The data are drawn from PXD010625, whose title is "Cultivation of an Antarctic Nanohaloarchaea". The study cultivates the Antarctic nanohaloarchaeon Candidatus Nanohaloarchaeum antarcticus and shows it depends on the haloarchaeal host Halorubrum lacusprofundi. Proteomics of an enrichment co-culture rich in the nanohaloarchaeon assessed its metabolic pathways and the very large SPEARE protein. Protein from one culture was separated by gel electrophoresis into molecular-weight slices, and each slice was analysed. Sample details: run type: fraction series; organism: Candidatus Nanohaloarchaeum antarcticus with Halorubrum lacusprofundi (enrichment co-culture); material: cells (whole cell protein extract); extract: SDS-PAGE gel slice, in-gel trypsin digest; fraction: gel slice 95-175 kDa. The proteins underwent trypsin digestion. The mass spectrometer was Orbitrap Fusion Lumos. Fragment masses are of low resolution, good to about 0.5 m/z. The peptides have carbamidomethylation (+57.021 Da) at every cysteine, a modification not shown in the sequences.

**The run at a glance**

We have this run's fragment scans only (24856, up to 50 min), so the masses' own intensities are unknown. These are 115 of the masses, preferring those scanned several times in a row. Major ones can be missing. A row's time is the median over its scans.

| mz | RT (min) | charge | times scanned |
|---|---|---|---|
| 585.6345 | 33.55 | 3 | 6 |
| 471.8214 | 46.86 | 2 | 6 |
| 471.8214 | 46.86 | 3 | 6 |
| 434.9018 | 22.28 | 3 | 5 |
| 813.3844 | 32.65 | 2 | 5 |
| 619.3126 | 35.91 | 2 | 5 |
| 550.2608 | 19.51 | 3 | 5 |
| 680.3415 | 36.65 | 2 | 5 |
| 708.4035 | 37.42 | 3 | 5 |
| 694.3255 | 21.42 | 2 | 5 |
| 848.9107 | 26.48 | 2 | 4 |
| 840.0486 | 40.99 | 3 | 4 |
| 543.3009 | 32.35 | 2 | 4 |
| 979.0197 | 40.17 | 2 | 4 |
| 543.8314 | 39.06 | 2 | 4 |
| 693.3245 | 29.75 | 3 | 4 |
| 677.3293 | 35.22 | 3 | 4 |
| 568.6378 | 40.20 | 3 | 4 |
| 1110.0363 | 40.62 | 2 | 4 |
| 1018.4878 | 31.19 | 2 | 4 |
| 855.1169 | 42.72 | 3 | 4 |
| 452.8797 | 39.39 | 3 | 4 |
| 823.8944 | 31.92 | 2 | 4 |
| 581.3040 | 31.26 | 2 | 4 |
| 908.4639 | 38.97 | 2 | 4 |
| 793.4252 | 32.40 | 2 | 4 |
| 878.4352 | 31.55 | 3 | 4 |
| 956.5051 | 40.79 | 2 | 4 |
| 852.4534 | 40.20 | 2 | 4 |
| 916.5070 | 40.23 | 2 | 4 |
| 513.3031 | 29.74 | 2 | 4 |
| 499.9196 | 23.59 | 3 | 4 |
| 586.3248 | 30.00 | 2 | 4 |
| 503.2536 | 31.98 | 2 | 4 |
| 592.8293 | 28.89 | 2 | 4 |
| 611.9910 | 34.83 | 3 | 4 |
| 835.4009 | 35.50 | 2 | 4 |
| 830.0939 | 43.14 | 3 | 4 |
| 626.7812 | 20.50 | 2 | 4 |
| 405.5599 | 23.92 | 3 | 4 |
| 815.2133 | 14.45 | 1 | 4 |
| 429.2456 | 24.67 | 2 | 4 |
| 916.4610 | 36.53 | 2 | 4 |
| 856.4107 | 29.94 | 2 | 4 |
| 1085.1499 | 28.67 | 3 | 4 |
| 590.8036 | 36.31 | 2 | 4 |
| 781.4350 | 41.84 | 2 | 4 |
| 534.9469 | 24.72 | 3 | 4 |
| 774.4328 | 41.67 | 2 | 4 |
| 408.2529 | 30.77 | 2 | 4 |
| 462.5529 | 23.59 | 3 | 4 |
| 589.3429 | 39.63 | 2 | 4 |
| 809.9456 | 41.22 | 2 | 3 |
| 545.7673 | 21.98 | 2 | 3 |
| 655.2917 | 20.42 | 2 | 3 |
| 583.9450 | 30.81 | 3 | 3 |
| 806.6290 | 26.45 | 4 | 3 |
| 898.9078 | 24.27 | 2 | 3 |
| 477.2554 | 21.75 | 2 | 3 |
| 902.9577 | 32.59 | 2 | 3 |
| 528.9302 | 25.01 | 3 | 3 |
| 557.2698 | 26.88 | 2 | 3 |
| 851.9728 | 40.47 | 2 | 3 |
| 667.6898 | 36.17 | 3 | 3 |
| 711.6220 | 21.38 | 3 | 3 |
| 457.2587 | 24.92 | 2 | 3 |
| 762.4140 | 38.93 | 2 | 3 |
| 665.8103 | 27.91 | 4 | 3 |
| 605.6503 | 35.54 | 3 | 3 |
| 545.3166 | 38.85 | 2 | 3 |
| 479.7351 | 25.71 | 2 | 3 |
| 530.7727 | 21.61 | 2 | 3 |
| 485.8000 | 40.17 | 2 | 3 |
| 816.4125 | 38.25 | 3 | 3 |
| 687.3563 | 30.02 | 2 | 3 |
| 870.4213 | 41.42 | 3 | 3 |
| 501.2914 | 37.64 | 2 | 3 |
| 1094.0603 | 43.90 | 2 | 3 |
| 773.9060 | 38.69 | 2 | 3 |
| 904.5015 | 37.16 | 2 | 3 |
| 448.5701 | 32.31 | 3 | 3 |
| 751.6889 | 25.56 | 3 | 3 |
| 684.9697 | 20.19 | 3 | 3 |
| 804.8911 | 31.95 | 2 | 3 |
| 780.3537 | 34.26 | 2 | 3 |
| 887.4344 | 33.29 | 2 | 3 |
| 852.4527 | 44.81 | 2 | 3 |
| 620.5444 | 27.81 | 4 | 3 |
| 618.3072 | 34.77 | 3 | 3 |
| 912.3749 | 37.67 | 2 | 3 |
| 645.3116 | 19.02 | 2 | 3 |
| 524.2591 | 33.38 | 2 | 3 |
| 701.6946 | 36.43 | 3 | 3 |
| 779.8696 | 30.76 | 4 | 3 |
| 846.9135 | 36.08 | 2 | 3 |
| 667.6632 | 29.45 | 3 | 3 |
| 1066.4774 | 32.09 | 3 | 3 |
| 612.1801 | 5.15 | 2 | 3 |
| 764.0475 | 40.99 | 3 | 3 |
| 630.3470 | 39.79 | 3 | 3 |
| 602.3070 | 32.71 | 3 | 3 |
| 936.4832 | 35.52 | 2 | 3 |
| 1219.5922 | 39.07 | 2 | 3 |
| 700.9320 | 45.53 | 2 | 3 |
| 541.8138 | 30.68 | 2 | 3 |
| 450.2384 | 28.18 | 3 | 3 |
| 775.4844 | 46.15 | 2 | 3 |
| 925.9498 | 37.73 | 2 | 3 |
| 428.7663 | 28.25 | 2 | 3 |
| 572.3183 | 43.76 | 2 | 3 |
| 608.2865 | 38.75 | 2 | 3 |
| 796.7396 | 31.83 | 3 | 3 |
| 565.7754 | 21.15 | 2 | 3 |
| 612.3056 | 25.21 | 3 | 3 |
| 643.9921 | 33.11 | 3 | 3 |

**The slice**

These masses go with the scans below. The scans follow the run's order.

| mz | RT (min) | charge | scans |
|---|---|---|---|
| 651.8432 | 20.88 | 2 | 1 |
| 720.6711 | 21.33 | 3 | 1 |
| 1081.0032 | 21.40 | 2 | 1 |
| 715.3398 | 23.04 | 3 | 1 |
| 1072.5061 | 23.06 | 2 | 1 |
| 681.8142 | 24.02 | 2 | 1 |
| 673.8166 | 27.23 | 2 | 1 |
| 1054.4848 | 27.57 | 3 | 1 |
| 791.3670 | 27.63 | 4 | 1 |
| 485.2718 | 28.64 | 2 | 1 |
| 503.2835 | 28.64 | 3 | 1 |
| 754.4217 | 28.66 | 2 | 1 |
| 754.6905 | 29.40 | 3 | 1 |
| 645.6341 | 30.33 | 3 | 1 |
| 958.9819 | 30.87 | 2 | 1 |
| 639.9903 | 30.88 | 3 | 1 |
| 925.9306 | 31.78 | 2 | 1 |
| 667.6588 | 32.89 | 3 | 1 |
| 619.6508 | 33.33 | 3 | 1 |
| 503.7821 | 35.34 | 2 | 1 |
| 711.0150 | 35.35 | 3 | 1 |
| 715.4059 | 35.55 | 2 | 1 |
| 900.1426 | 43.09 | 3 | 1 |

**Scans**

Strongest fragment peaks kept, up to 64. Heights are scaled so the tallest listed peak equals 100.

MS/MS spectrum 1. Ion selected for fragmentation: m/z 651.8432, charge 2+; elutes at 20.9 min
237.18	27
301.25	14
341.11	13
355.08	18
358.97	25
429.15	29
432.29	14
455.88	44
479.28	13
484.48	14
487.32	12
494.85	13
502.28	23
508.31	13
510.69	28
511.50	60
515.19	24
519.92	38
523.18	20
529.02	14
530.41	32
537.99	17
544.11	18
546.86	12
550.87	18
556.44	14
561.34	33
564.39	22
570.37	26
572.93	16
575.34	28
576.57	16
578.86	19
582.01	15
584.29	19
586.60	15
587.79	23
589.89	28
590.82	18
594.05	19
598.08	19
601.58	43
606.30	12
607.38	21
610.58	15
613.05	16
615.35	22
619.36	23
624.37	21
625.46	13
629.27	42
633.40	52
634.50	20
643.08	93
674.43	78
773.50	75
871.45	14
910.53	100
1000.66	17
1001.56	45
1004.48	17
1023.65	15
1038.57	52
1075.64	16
Top hit: TYQHVIEKER, high, 99%
Ions assigned: a2+ 237.18; y3+ 432.29; y7++ 455.88; a4+ 502.28; y8++ 519.92; b4+ 530.41; y4+ 561.34; y9++ 601.58; b5+ 629.27; p-H2O++ 643.08; y5+ 674.43; y6+ 773.50; b7+ 871.45; y7+ 910.53; y8+ 1038.57

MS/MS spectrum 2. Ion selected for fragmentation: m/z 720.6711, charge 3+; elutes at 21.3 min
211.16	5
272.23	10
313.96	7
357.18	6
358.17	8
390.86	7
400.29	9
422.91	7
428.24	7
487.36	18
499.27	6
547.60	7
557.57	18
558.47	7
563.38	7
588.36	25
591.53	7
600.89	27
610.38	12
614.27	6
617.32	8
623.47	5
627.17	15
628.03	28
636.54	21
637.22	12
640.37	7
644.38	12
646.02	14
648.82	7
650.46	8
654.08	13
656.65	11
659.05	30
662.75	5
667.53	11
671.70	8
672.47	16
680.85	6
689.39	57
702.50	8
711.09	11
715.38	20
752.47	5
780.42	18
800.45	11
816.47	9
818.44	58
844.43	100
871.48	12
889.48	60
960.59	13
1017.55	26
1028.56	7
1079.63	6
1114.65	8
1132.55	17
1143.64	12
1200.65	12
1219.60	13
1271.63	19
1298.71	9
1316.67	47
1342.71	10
Top hit: ARPATM(ox)AEPSDGAAETTSQPR, high, 99%
Ions assigned: b2-NH3+ 211.16; y2+ 272.23; b7++ 358.17; y3+ 400.29; b8++ 422.91; y4+ 487.36; b11-H2O++ 563.38; y5+ 588.36; b12++ 600.89; y12++ 610.38; b13++ 636.54; b6+ 644.38; y13++ 659.05; b14++ 671.70; y6+ 689.39; b7+ 715.38; y7-H2O+ 800.45; a8+ 816.47; y7+ 818.44; b8+ 844.43; y8-H2O+ 871.48; y8+ 889.48; y9+ 960.59; y10+ 1017.55; b10+ 1028.56; y11+ 1132.55; b11+ 1143.64; b12+ 1200.65; y12+ 1219.60; b13+ 1271.63; y13+ 1316.67; b14+ 1342.71

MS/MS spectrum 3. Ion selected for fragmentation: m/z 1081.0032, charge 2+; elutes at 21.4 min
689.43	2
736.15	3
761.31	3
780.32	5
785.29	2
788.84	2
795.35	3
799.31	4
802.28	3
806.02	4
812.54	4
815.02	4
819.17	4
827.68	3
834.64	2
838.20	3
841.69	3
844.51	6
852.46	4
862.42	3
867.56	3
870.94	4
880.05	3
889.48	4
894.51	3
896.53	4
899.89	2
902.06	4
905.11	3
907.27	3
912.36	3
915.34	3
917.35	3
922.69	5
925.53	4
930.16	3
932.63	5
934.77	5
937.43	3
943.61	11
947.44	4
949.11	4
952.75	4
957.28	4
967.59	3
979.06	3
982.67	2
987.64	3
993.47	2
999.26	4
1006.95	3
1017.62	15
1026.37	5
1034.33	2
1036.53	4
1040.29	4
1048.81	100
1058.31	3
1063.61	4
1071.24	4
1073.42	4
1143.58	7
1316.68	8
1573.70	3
Top hit: ARPATM(ox)AEPSDGAAETTSQPR as its M+1 isotope, medium, 65%; alternatively something else, very low, 35%
Ions assigned: y6+ 689.43; b8+ 844.51; y8+ 889.48; y9-NH3+ 943.61; y10+ 1017.62; b11+ 1143.58; y13+ 1316.68

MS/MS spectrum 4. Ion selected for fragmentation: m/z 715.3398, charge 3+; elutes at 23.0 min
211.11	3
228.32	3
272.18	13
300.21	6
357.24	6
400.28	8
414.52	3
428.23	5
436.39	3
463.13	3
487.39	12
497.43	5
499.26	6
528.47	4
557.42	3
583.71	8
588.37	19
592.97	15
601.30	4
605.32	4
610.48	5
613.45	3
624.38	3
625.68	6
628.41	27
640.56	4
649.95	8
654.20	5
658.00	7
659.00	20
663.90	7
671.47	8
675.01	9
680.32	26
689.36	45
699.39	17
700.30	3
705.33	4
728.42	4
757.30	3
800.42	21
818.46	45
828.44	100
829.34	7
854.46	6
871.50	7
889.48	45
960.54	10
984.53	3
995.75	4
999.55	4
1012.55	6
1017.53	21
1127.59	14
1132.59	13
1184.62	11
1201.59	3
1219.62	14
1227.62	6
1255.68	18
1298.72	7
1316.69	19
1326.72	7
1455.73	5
Against scan 2, this peptide measures about 15.99 Da lighter. Shared peaks include that scan's y7+, y8+, y9+, y10+, y11+, y12+, y13+ and y13++. Moved by the same mass: that scan's b6+ to 628.41, b7+ to 699.39, b8+ to 828.44, b10+ to 1012.55, b11+ to 1127.59.
Top hit: ARPATMAEPSDGAAETTSQPR, high, 98%
Ions assigned: b2-NH3+ 211.11; b2+ 228.32; y2+ 272.18; y3+ 400.28; y4+ 487.39; b5+ 497.43; y5+ 588.37; b12++ 592.97; y12-H2O++ 601.30; b6+ 628.41; y13-H2O++ 649.95; y13++ 659.00; b14++ 663.90; y6+ 689.36; b7+ 699.39; b7+ M+1 700.30; b15++ 728.42; y7-H2O+ or a8+ 800.42; y7+ 818.46; b8+ 828.44; y8-H2O+ 871.50; y8+ 889.48; y9+ 960.54; y10-H2O+ 999.55; b10+ 1012.55; y10+ 1017.53; b11+ 1127.59; y11+ 1132.59; b12+ 1184.62; y12-H2O+ 1201.59; y12+ 1219.62; b13+ 1255.68; y13+ 1316.69; b14+ 1326.72; b15+ 1455.73

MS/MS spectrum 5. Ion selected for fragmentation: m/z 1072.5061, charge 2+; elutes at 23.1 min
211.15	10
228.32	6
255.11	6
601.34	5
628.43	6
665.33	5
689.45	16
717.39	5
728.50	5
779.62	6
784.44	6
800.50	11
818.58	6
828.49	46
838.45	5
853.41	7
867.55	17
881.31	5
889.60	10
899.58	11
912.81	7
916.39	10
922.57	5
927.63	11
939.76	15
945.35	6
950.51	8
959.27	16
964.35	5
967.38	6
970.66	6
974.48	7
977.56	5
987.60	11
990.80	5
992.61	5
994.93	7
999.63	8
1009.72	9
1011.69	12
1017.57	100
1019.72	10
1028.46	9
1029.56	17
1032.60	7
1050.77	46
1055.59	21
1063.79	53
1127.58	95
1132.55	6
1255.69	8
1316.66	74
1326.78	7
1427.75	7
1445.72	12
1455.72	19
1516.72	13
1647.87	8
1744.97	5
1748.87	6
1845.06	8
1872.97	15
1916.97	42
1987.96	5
The same neutral mass as scan 4, at another charge and at about the same time. Shared peaks include that scan's b15+, b15++, y6+, y7+, y8+, y10+, y11+ and y13+.
Top hit: ARPATMAEPSDGAAETTSQPR, high, 99%
Ions assigned: b2-NH3+ 211.15; b2+ 228.32; y2-NH3+ 255.11; y12-H2O++ 601.34; b6+ 628.43; y6+ 689.45; b15++ 728.50; a8+ 800.50; y7+ 818.58; b8+ 828.49; y8+ 889.60; y19++ 959.27; y10-H2O+ 999.63; y10+ 1017.57; p-H2O++ 1063.79; b11+ 1127.58; y11+ 1132.55; b13+ 1255.69; y13+ 1316.66; b14+ 1326.78; y14+ 1445.72; b15+ 1455.72; y15+ 1516.72; y16+ 1647.87; b18+ 1744.97; y17+ 1748.87; b19+ 1872.97; y19+ 1916.97

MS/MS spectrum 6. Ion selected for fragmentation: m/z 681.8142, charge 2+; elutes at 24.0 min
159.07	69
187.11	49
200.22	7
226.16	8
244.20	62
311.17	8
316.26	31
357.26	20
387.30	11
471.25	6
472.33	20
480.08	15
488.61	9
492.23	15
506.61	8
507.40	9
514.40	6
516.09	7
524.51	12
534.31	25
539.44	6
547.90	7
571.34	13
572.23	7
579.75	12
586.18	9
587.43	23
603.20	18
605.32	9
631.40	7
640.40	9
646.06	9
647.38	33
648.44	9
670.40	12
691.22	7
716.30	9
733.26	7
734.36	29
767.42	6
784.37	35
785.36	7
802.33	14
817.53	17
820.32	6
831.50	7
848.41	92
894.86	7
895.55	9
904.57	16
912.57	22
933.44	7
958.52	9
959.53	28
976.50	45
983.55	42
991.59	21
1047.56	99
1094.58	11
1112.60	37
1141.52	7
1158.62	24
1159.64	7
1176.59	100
Top hit: SVEAQNM(ox)DDLPK, high, 99%
Ions assigned: a2+ 159.07; b2+ 187.11; y2-H2O+ 226.16; y2+ 244.20; b3+ 316.26; y3+ 357.26; b4+ 387.30; y4+ 472.33; y9++ 524.51; y5+ 587.43; y6-H2O+ 716.30; y6+ 734.36; y7-NH3+ 831.50; y7+ 848.41; y8-H2O+ 958.52; y8-NH3+ 959.53; y8+ 976.50; y9+ 1047.56; y10-H2O+ 1158.62; y10+ 1176.59

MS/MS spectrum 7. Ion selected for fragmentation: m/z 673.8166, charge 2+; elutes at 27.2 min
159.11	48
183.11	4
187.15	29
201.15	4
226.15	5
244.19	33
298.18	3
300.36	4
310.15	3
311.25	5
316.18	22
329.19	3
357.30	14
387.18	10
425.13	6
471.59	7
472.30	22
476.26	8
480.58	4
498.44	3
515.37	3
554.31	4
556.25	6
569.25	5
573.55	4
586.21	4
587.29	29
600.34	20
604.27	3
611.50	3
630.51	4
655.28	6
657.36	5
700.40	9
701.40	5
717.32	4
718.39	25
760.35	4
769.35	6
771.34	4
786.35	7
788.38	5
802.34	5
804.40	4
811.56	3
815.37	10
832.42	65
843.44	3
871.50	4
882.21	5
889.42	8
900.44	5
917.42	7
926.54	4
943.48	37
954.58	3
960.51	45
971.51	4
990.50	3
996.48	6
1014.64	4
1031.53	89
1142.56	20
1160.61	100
Compared with scan 6, the neutral mass is about 16.00 Da lighter. The peaks in common include that scan's b2+, b3+, b4+, y2+, y3+, y4+ and y5+. Moved by the same mass: that scan's y6+ to 718.39, y7+ to 832.42, y8+ to 960.51, y9+ to 1031.53, y10+ to 1160.61.
Top hit: SVEAQNMDDLPK, high, 99%
Ions assigned: a2+ 159.11; b2+ 187.15; y2-H2O+ 226.15; y2+ 244.19; b3-H2O+ 298.18; b3+ 316.18; y3+ 357.30; b4+ 387.18; y4+ 472.30; b5+ 515.37; y5-H2O+ 569.25; y5+ 587.29; y11++ 630.51; y6-H2O+ 700.40; y6+ 718.39; b7+ 760.35; y7-NH3+ 815.37; y7+ 832.42; y8-NH3+ 943.48; y8+ 960.51; b9+ 990.50; y9+ 1031.53; y10-H2O+ 1142.56; y10+ 1160.61

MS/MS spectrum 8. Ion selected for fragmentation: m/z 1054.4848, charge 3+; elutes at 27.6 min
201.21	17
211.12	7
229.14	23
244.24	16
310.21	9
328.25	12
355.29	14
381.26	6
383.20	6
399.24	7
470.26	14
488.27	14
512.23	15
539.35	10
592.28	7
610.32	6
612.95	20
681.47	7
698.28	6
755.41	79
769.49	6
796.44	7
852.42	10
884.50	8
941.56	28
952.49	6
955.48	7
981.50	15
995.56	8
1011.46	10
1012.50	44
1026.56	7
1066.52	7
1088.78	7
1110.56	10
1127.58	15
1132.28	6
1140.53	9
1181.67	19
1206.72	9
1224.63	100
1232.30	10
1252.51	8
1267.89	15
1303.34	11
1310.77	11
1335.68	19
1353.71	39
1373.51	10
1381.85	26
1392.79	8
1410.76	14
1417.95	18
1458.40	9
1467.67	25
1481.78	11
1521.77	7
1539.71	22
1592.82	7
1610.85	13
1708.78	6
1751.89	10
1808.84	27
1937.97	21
Top hit: EVVAGTAAVTSHTEGPDADEPDAGEPAVDEPK, high, 99%
Ions assigned: a2+ 201.21; b2-H2O+ 211.12; b2+ 229.14; y2+ 244.24; b3-H2O+ 310.21; b3+ 328.25; y3-H2O+ 355.29; b4-H2O+ 381.26; b4+ 399.24; y4-H2O+ 470.26; y4+ 488.27; b6-H2O+ 539.35; b7-H2O+ 610.32; b13++ or y12++ 612.95; b8-H2O+ 681.47; y7+ 755.41; y8+ 884.50; y9+ 941.56; y10-NH3+ 995.56; y10+ 1012.50; b22-H2O++ 1066.52; y21++ 1088.78; y11-NH3+ 1110.56; y11+ 1127.58; y22++ 1132.28; b13-H2O+ or y12-H2O+ 1206.72; y12+ or b13+ 1224.63; y24++ 1232.30; b26++ 1252.51; y25++ 1267.89; y26++ 1303.34; b14-H2O+ or y13-H2O+ 1335.68; y13+ or b14+ 1353.71; b15-H2O+ 1392.79; b15+ 1410.76; y29++ 1417.95; y30-H2O++ 1458.40; y30++ 1467.67; y15-H2O+ 1521.77; y15+ 1539.71; y17+ 1751.89; y18+ or b19+ 1808.84; b20+ or y19+ 1937.97

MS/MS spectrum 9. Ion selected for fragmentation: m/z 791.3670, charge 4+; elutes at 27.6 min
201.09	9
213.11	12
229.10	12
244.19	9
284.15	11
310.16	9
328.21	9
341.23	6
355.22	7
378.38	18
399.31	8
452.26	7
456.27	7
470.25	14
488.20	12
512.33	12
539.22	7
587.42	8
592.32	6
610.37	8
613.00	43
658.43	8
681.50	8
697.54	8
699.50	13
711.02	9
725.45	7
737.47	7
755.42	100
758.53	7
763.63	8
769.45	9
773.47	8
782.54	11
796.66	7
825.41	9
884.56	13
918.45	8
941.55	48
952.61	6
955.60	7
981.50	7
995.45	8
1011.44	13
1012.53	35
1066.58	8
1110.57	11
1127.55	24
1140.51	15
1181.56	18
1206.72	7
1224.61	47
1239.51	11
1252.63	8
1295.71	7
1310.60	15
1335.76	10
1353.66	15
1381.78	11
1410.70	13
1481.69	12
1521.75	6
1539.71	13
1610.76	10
Top hit: EVVAGTAAVTSHTEGPDADEPDAGEPAVDEPK as its M+1 isotope, high, 99%
Ions assigned: a2+ 201.09; b2+ 229.10; y2+ 244.19; b3-H2O+ 310.16; b3+ 328.21; y3-H2O+ 355.22; y7++ 378.38; b4+ 399.31; b5+ 456.27; y4-H2O+ 470.25; y4+ 488.20; b6-H2O+ 539.22; y5+ 587.42; b7-H2O+ 610.37; b13++ or y12++ 613.00; y6+ 658.43; b8-H2O+ 681.50; b8+ 699.50; y7-H2O+ 737.47; y7+ 755.42; y8+ 884.56; y9+ 941.55; y10-NH3+ 995.45; y10+ 1012.53; b22-H2O++ 1066.58; y11-NH3+ 1110.57; y11+ 1127.55; y12+ or b13+ 1224.61; b26++ 1252.63; b14-H2O+ or y13-H2O+ 1335.76; y13+ or b14+ 1353.66; b15+ 1410.70; y15-H2O+ 1521.75; y15+ 1539.71

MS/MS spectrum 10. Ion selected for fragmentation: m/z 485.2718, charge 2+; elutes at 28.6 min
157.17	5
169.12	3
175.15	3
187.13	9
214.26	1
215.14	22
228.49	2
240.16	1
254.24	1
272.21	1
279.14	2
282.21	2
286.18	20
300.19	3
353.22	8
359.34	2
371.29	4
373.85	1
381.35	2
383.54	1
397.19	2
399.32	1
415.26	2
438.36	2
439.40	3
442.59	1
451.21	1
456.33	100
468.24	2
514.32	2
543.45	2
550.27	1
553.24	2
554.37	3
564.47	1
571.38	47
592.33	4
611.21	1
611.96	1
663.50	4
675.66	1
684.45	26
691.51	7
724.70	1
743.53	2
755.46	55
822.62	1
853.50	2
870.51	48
Top hit: VDAIDPALR, high, 99%
Ions assigned: y1-H2O+ 157.17; y1+ 175.15; a2+ 187.13; b2+ 215.14; b3+ 286.18; a4+ 371.29; y4-NH3+ 439.40; y4+ 456.33; y5-NH3+ 554.37; y5+ 571.38; y6+ 684.45; y7+ 755.46; y8+ 870.51

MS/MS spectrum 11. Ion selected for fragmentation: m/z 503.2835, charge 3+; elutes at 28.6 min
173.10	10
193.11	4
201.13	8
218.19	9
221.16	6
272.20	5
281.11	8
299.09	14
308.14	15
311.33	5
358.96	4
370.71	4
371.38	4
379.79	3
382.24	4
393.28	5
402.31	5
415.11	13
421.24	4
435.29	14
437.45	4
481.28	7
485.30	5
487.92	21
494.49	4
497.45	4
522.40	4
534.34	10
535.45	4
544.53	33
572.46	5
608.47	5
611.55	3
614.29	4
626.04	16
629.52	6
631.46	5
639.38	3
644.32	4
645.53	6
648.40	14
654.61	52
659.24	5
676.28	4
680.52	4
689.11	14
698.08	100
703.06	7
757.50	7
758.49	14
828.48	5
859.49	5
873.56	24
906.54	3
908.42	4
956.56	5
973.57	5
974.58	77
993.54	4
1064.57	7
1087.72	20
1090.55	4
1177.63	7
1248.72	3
Top hit: LSGYITDEKVAIAK, high, 99%
Ions assigned: a2+ 173.10; b2+ 201.13; y2+ 218.19; y7++ 379.79; a4+ 393.28; y4+ 402.31; b4+ 421.24; y8++ 437.45; y9++ 487.92; b5+ 534.34; b5+ M+1 535.45; y10++ 544.53; y6-H2O+ 611.55; y11++ 626.04; y6+ 629.52; y12++ 654.61; y13-H2O++ 689.11; y13++ 698.08; y7+ 758.49; y8+ 873.56; y9-H2O+ 956.56; y9+ 974.58; y10+ 1087.72; b11+ 1177.63

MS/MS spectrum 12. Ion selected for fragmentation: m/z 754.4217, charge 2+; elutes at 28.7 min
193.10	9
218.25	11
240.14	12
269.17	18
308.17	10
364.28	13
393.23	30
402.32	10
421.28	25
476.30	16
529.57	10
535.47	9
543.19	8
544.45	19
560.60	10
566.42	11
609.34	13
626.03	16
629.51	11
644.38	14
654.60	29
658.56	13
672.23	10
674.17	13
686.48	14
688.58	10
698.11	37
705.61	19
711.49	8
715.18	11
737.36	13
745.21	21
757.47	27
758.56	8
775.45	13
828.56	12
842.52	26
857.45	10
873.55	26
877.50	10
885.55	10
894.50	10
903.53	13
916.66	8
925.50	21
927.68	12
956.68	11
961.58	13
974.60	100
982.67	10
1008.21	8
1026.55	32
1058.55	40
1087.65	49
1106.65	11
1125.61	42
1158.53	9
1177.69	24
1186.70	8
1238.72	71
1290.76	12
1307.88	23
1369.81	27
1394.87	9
The same neutral mass as scan 11, in a different charge state and at about the same time. Recurring here: scan 11's y7+, y8+, y9+, y10+, y10++, y11++, y12++ and y13++.
Top hit: LSGYITDEKVAIAK, high, 99%
Ions assigned: y2+ 218.25; b3-H2O+ 240.14; a4+ 393.23; y4+ 402.32; b4+ 421.28; y10++ 544.45; y11++ 626.03; y6+ 629.51; y12++ 654.60; y13++ 698.11; y7+ 758.56; y8+ 873.55; y9+ 974.60; y10+ 1087.65; b10+ 1106.65; b11+ 1177.69; b12+ 1290.76; y12+ 1307.88; y13+ 1394.87

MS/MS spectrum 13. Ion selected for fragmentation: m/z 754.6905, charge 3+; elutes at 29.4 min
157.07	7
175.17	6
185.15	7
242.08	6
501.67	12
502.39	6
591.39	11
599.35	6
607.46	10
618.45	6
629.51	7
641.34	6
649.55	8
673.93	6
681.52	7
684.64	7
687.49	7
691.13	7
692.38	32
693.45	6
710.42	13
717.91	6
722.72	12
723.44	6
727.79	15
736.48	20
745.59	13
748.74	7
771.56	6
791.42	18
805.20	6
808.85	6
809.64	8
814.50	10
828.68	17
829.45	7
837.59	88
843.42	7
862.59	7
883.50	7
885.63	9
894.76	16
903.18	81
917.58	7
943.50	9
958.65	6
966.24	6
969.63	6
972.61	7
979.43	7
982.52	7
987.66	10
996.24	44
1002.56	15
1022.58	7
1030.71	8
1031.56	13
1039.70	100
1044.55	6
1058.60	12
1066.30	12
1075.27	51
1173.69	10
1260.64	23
Top hit: IASWMGGDRDGNPNVTSEVTR, high, 99%
Ions assigned: y1+ 175.17; b2+ 185.15; y9++ 501.67; y5+ 591.39; y6+ 692.38; y6+ M+1 693.45; y13++ 722.72; b14-H2O++ or b14-NH3++ 727.79; b14++ 736.48; y14-H2O++ 771.56; y7+ 791.42; y15++ 808.85; y16-H2O++ 828.68; y16++ 837.59; y17++ 903.18; y18++ 996.24; y9+ 1002.56; y19++ 1039.70; b20++ 1044.55; y20++ 1075.27; y11+ 1173.69; b12+ 1260.64

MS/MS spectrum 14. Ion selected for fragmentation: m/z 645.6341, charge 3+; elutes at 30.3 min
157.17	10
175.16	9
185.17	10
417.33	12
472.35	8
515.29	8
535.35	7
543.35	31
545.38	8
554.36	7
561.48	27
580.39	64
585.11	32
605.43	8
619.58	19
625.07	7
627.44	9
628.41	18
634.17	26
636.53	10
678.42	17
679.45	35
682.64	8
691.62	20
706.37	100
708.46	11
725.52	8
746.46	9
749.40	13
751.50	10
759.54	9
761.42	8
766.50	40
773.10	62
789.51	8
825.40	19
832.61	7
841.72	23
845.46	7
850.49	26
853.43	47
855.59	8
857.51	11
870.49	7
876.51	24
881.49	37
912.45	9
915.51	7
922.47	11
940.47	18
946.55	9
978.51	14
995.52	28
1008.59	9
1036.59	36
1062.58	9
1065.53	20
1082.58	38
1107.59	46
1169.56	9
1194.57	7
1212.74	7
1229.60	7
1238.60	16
Top hit: REGEAYFSNDSVYLER, high, 99%
Ions assigned: y1-H2O+ 157.17; y1+ 175.16; y3+ 417.33; b4+ 472.35; a5+ 515.29; b5+ 543.35; y4+ 580.39; b10++ 585.11; b12++ or a6+ 678.42; y5+ 679.45; b6+ 706.37; y6-NH3+ 749.40; y6+ 766.50; y14++ or a7+ 825.40; b7+ 853.43; y7+ 881.49; b8-H2O+ 922.47; b8+ 940.47; y8-NH3+ 978.51; y8+ 995.52; y9-NH3+ 1065.53; y9+ 1082.58; b10+ 1169.56; y10+ 1229.60; b11-H2O+ 1238.60

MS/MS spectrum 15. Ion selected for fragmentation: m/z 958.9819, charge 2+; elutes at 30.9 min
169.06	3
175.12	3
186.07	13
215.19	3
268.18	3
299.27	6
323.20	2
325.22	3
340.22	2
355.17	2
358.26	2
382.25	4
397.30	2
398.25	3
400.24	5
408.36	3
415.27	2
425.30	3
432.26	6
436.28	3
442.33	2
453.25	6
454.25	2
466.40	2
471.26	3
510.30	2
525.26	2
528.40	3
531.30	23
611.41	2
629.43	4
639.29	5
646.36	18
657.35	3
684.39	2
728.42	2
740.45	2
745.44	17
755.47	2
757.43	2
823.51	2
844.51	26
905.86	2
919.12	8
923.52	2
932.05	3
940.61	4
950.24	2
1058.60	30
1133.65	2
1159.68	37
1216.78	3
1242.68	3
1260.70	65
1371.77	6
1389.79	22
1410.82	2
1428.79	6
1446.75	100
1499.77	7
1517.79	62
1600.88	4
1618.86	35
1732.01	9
Top hit: GQLTAGETTVDVVDVQER, high, 99%
Ions assigned: b2-NH3+ 169.06; y1+ 175.12; b2+ 186.07; b3+ 299.27; b4-H2O+ 382.25; b4+ 400.24; y3-NH3+ 415.27; y3+ 432.26; b5-H2O+ 453.25; b5+ 471.26; b6-H2O+ 510.30; b6+ 528.40; y4+ 531.30; b7-H2O+ 639.29; y5+ 646.36; b7+ 657.35; y6-NH3+ 728.42; b8-H2O+ 740.45; y6+ 745.44; y7+ 844.51; b10-H2O+ 940.61; p-H2O++ 950.24; y9+ 1058.60; y10+ 1159.68; y11-H2O+ 1242.68; y11+ 1260.70; y12-H2O+ 1371.77; y12+ 1389.79; y13-H2O+ 1428.79; y13+ 1446.75; y14-H2O+ 1499.77; y14+ 1517.79; y15-H2O+ 1600.88; y15+ 1618.86; y16+ 1732.01

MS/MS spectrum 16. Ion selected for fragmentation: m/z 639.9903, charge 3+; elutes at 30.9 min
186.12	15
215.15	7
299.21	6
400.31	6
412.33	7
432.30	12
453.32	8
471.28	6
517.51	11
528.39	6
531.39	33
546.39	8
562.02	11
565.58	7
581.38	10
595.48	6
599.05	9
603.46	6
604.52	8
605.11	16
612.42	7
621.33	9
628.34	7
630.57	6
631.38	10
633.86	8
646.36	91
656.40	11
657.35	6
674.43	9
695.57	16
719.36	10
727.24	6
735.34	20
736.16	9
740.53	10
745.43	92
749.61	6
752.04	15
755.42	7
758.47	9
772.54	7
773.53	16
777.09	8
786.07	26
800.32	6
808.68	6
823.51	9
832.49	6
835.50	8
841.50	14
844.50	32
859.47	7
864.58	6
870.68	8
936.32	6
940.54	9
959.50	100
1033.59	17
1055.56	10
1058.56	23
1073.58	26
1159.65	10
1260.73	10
Top hit: GQLTAGETTVDVVDVQER as its M+1 isotope, high, 99%
Ions assigned: b2+ 186.12; b3+ 299.21; b4+ 400.31; y3+ 432.30; b5-H2O+ 453.32; b5+ 471.28; y4+ 531.39; y5-H2O+ 628.34; p-H2O+++ 633.86; y5+ 646.36; y12++ 695.57; y6+ 745.43; b8+ 758.47; b9-H2O+ 841.50; y7+ 844.50; b9+ 859.47; b10-H2O+ 940.54; y8+ 959.50; b11-H2O+ 1055.56; y9+ 1058.56; b11+ 1073.58; y10+ 1159.65; y11+ 1260.73

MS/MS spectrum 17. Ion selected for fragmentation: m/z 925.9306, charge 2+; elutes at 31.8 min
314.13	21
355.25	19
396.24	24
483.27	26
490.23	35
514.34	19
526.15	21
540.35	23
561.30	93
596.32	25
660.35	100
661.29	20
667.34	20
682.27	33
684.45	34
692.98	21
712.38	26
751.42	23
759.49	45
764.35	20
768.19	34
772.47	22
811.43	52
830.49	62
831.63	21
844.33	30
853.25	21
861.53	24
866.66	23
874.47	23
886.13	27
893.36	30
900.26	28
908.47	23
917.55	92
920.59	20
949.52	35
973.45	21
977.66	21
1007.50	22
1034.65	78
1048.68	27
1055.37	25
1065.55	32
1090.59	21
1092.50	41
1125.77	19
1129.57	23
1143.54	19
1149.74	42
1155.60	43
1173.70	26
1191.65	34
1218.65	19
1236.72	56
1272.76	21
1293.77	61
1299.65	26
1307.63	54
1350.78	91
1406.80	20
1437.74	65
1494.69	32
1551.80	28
Top hit: AGGGGGGSGGSDGFAVVADEVK, high, 99%
Ions assigned: b7-H2O+ 396.24; b8-H2O+ 483.27; y4+ 490.23; b9-H2O+ 540.35; y5+ 561.30; y6+ 660.35; y6+ M+1 661.29; y7+ 759.49; y8+ 830.49; y8+ M+1 831.63; b13+ 874.47; y9+ 977.66; y10+ 1034.65; b15+ 1092.50; y11+ 1149.74; b16-H2O+ 1173.70; b16+ 1191.65; y12-H2O+ 1218.65; y12+ 1236.72; b17-H2O+ 1272.76; y13+ 1293.77; y14+ 1350.78; y15+ 1437.74; y16+ 1494.69; y17+ 1551.80

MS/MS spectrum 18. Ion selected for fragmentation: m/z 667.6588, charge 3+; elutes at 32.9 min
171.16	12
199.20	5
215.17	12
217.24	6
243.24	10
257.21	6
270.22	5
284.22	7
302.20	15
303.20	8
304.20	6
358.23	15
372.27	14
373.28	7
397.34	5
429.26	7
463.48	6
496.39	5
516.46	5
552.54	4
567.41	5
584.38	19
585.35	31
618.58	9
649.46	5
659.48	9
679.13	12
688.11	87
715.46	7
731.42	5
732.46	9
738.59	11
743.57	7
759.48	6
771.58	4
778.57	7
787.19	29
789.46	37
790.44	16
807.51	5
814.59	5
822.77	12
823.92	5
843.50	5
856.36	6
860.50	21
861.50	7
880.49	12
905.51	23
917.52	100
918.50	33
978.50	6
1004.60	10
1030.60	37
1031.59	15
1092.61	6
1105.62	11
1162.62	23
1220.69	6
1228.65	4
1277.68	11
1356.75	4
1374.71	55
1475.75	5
Top hit: IEDAPTPGDTVDMYVLHK, high, 99%
Ions assigned: y3++ 199.20; a2+ 215.17; b2+ 243.24; y2+ 284.22; b3+ 358.23; y3+ 397.34; b4+ 429.26; y4+ 496.39; y5+ 659.48; y12++ 688.11; y13++ 738.59; y14++ 787.19; y6+ 790.44; y15++ 822.77; y7+ 905.51; y8+ 1004.60; y9+ 1105.62; y10+ 1220.69; y11+ 1277.68; y12-H2O+ 1356.75; y12+ 1374.71; y13+ 1475.75

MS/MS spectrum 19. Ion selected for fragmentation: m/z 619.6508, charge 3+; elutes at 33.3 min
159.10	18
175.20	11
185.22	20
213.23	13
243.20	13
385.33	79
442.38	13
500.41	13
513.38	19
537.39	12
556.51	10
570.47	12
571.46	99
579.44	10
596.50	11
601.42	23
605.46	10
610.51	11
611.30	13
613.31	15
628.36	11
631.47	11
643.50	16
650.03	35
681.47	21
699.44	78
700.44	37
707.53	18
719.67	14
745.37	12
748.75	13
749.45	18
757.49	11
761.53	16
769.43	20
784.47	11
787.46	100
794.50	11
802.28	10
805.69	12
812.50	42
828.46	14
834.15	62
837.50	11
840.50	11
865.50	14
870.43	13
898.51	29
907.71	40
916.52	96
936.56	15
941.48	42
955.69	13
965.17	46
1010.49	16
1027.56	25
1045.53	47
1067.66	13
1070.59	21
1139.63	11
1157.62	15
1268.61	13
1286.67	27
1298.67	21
Top hit: AKELAGELEESEWPIR, high, 99%
Ions assigned: imm(W) 159.10; y1+ 175.20; y3+ 385.33; b4+ 442.38; b5+ 513.38; b6+ or b11-H2O++ 570.47; y4+ 571.46; b11++ 579.44; b7-H2O+ 681.47; b7+ 699.44; y5+ 700.44; y6-H2O+ 769.43; y6+ 787.46; b8-H2O+ 794.50; b8+ 812.50; y7-H2O+ 898.51; y7+ 916.52; b9+ 941.48; y8-H2O+ 1027.56; y8+ 1045.53; b10+ 1070.59; b11-H2O+ 1139.63; b11+ 1157.62; b12-H2O+ 1268.61; b12+ 1286.67

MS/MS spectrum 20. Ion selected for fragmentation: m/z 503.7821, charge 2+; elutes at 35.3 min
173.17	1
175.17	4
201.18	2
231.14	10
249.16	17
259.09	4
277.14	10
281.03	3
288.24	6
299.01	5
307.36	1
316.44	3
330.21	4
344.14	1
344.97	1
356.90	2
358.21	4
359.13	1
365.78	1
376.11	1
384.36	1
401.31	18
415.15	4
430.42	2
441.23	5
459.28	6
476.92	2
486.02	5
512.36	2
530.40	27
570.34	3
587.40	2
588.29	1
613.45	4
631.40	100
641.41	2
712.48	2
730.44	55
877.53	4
Top hit: EFVTELLR, high, 99%
Ions assigned: y1+ 175.17; a2+ 249.16; b2-H2O+ 259.09; b2+ 277.14; y2+ 288.24; y5++ 316.44; b3-H2O+ 358.21; b3-H2O+ M+1 359.13; y3+ 401.31; b4-H2O+ 459.28; y4-H2O+ 512.36; y4+ 530.40; y5-H2O+ 613.45; y5+ 631.40; y6-H2O+ 712.48; y6+ 730.44; y7+ 877.53

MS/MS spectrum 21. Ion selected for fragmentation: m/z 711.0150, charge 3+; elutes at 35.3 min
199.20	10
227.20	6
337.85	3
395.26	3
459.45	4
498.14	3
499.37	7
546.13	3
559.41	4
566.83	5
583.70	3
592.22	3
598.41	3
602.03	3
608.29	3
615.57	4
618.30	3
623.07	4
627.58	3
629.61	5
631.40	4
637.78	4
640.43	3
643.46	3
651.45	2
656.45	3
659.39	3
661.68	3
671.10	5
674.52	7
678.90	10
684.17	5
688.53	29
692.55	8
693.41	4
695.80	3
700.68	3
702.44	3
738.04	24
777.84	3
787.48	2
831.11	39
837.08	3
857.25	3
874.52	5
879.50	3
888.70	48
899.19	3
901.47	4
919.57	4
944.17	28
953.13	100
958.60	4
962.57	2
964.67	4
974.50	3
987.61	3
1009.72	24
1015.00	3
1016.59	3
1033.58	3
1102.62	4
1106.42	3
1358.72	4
Top hit: LLEDWVNEVDEDRITER, high, 99%
Ions assigned: a2+ 199.20; b2+ 227.20; y9++ 566.83; y10++ 631.40; y5-H2O+ 656.45; y5+ 674.52; y11++ 688.53; y12++ 738.04; y13++ 831.11; y14++ 888.70; y7-NH3+ 901.47; y15-H2O++ 944.17; y15++ 953.13; y16++ 1009.72; y8+ 1033.58

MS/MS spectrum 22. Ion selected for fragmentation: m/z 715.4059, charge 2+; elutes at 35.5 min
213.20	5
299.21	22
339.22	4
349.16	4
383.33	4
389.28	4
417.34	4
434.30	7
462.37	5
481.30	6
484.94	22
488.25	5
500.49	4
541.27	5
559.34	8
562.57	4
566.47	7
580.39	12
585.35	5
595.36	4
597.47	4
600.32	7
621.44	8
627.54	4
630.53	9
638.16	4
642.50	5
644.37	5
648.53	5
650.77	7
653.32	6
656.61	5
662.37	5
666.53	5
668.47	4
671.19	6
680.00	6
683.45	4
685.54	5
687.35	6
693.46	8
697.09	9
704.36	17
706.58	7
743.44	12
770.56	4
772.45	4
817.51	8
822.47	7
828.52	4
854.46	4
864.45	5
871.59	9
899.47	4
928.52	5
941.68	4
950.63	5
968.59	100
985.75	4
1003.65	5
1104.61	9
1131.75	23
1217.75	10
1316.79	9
Top hit: IGQYPQLAAVLEK, high, 99%
Ions assigned: b3+ 299.21; y3+ 389.28; a4+ 434.30; b4+ 462.37; y9++ 484.94; y4+ 488.25; b5+ or y5+ 559.34; y10++ 566.47; y6+ or y11++ 630.53; b6+ 687.35; p-H2O++ 706.58; y7+ 743.44; a7+ 772.45; y8+ 871.59; y9-H2O+ 950.63; y9+ 968.59; y10+ 1131.75; y12+ 1316.79

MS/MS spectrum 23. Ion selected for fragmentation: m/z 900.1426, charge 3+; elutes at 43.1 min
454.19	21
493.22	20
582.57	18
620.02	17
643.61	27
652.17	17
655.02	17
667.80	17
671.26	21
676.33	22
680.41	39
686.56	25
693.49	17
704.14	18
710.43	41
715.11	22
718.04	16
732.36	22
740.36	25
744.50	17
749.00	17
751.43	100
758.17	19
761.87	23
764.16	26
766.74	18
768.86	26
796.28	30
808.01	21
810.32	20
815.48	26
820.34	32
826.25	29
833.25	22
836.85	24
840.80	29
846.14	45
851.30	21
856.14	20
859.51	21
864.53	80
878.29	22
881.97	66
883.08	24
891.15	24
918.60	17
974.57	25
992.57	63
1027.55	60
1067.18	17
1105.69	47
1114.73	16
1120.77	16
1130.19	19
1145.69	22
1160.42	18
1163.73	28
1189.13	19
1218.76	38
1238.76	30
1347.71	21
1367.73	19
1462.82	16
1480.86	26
Top hit: DAMPEKILEPNLEILQIAYDQVR, fairly high, 90%
Ions assigned: b11++ 620.02; b12++ 676.33; y5+ 680.41; y6+ 751.43; y14++ 836.85; y7+ 864.53; b17++ or y8-H2O+ 974.57; y8+ 992.57; b9+ 1027.55; y9+ 1105.69; y10+ 1218.76; b11+ 1238.76; y11+ 1347.71; b13-H2O+ 1462.82; b13+ 1480.86

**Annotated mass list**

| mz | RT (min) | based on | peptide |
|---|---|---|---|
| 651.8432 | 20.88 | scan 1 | TYQHVIEKER |
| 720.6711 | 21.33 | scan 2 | ARPATM(ox)AEPSDGAAETTSQPR |
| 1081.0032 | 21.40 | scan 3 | ARPATM(ox)AEPSDGAAETTSQPR as its M+1 isotope (uncertain) |
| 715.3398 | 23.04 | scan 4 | ARPATMAEPSDGAAETTSQPR |
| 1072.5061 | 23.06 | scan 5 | ARPATMAEPSDGAAETTSQPR |
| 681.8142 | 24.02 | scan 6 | SVEAQNM(ox)DDLPK |
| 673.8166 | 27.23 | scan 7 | SVEAQNMDDLPK |
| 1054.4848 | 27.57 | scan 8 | EVVAGTAAVTSHTEGPDADEPDAGEPAVDEPK |
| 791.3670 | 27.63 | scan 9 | EVVAGTAAVTSHTEGPDADEPDAGEPAVDEPK as its M+1 isotope |
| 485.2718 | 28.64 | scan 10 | VDAIDPALR |
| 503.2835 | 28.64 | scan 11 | LSGYITDEKVAIAK |
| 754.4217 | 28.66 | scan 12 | LSGYITDEKVAIAK |
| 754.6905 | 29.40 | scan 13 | IASWMGGDRDGNPNVTSEVTR |
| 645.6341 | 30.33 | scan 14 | REGEAYFSNDSVYLER |
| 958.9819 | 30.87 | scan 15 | GQLTAGETTVDVVDVQER |
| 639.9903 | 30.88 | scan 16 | GQLTAGETTVDVVDVQER as its M+1 isotope |
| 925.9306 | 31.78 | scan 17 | AGGGGGGSGGSDGFAVVADEVK |
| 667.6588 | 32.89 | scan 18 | IEDAPTPGDTVDMYVLHK |
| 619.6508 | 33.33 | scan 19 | AKELAGELEESEWPIR |
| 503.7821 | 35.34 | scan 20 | EFVTELLR |
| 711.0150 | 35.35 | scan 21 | LLEDWVNEVDEDRITER |
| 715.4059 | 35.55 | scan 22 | IGQYPQLAAVLEK |
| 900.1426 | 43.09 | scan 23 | DAMPEKILEPNLEILQIAYDQVR |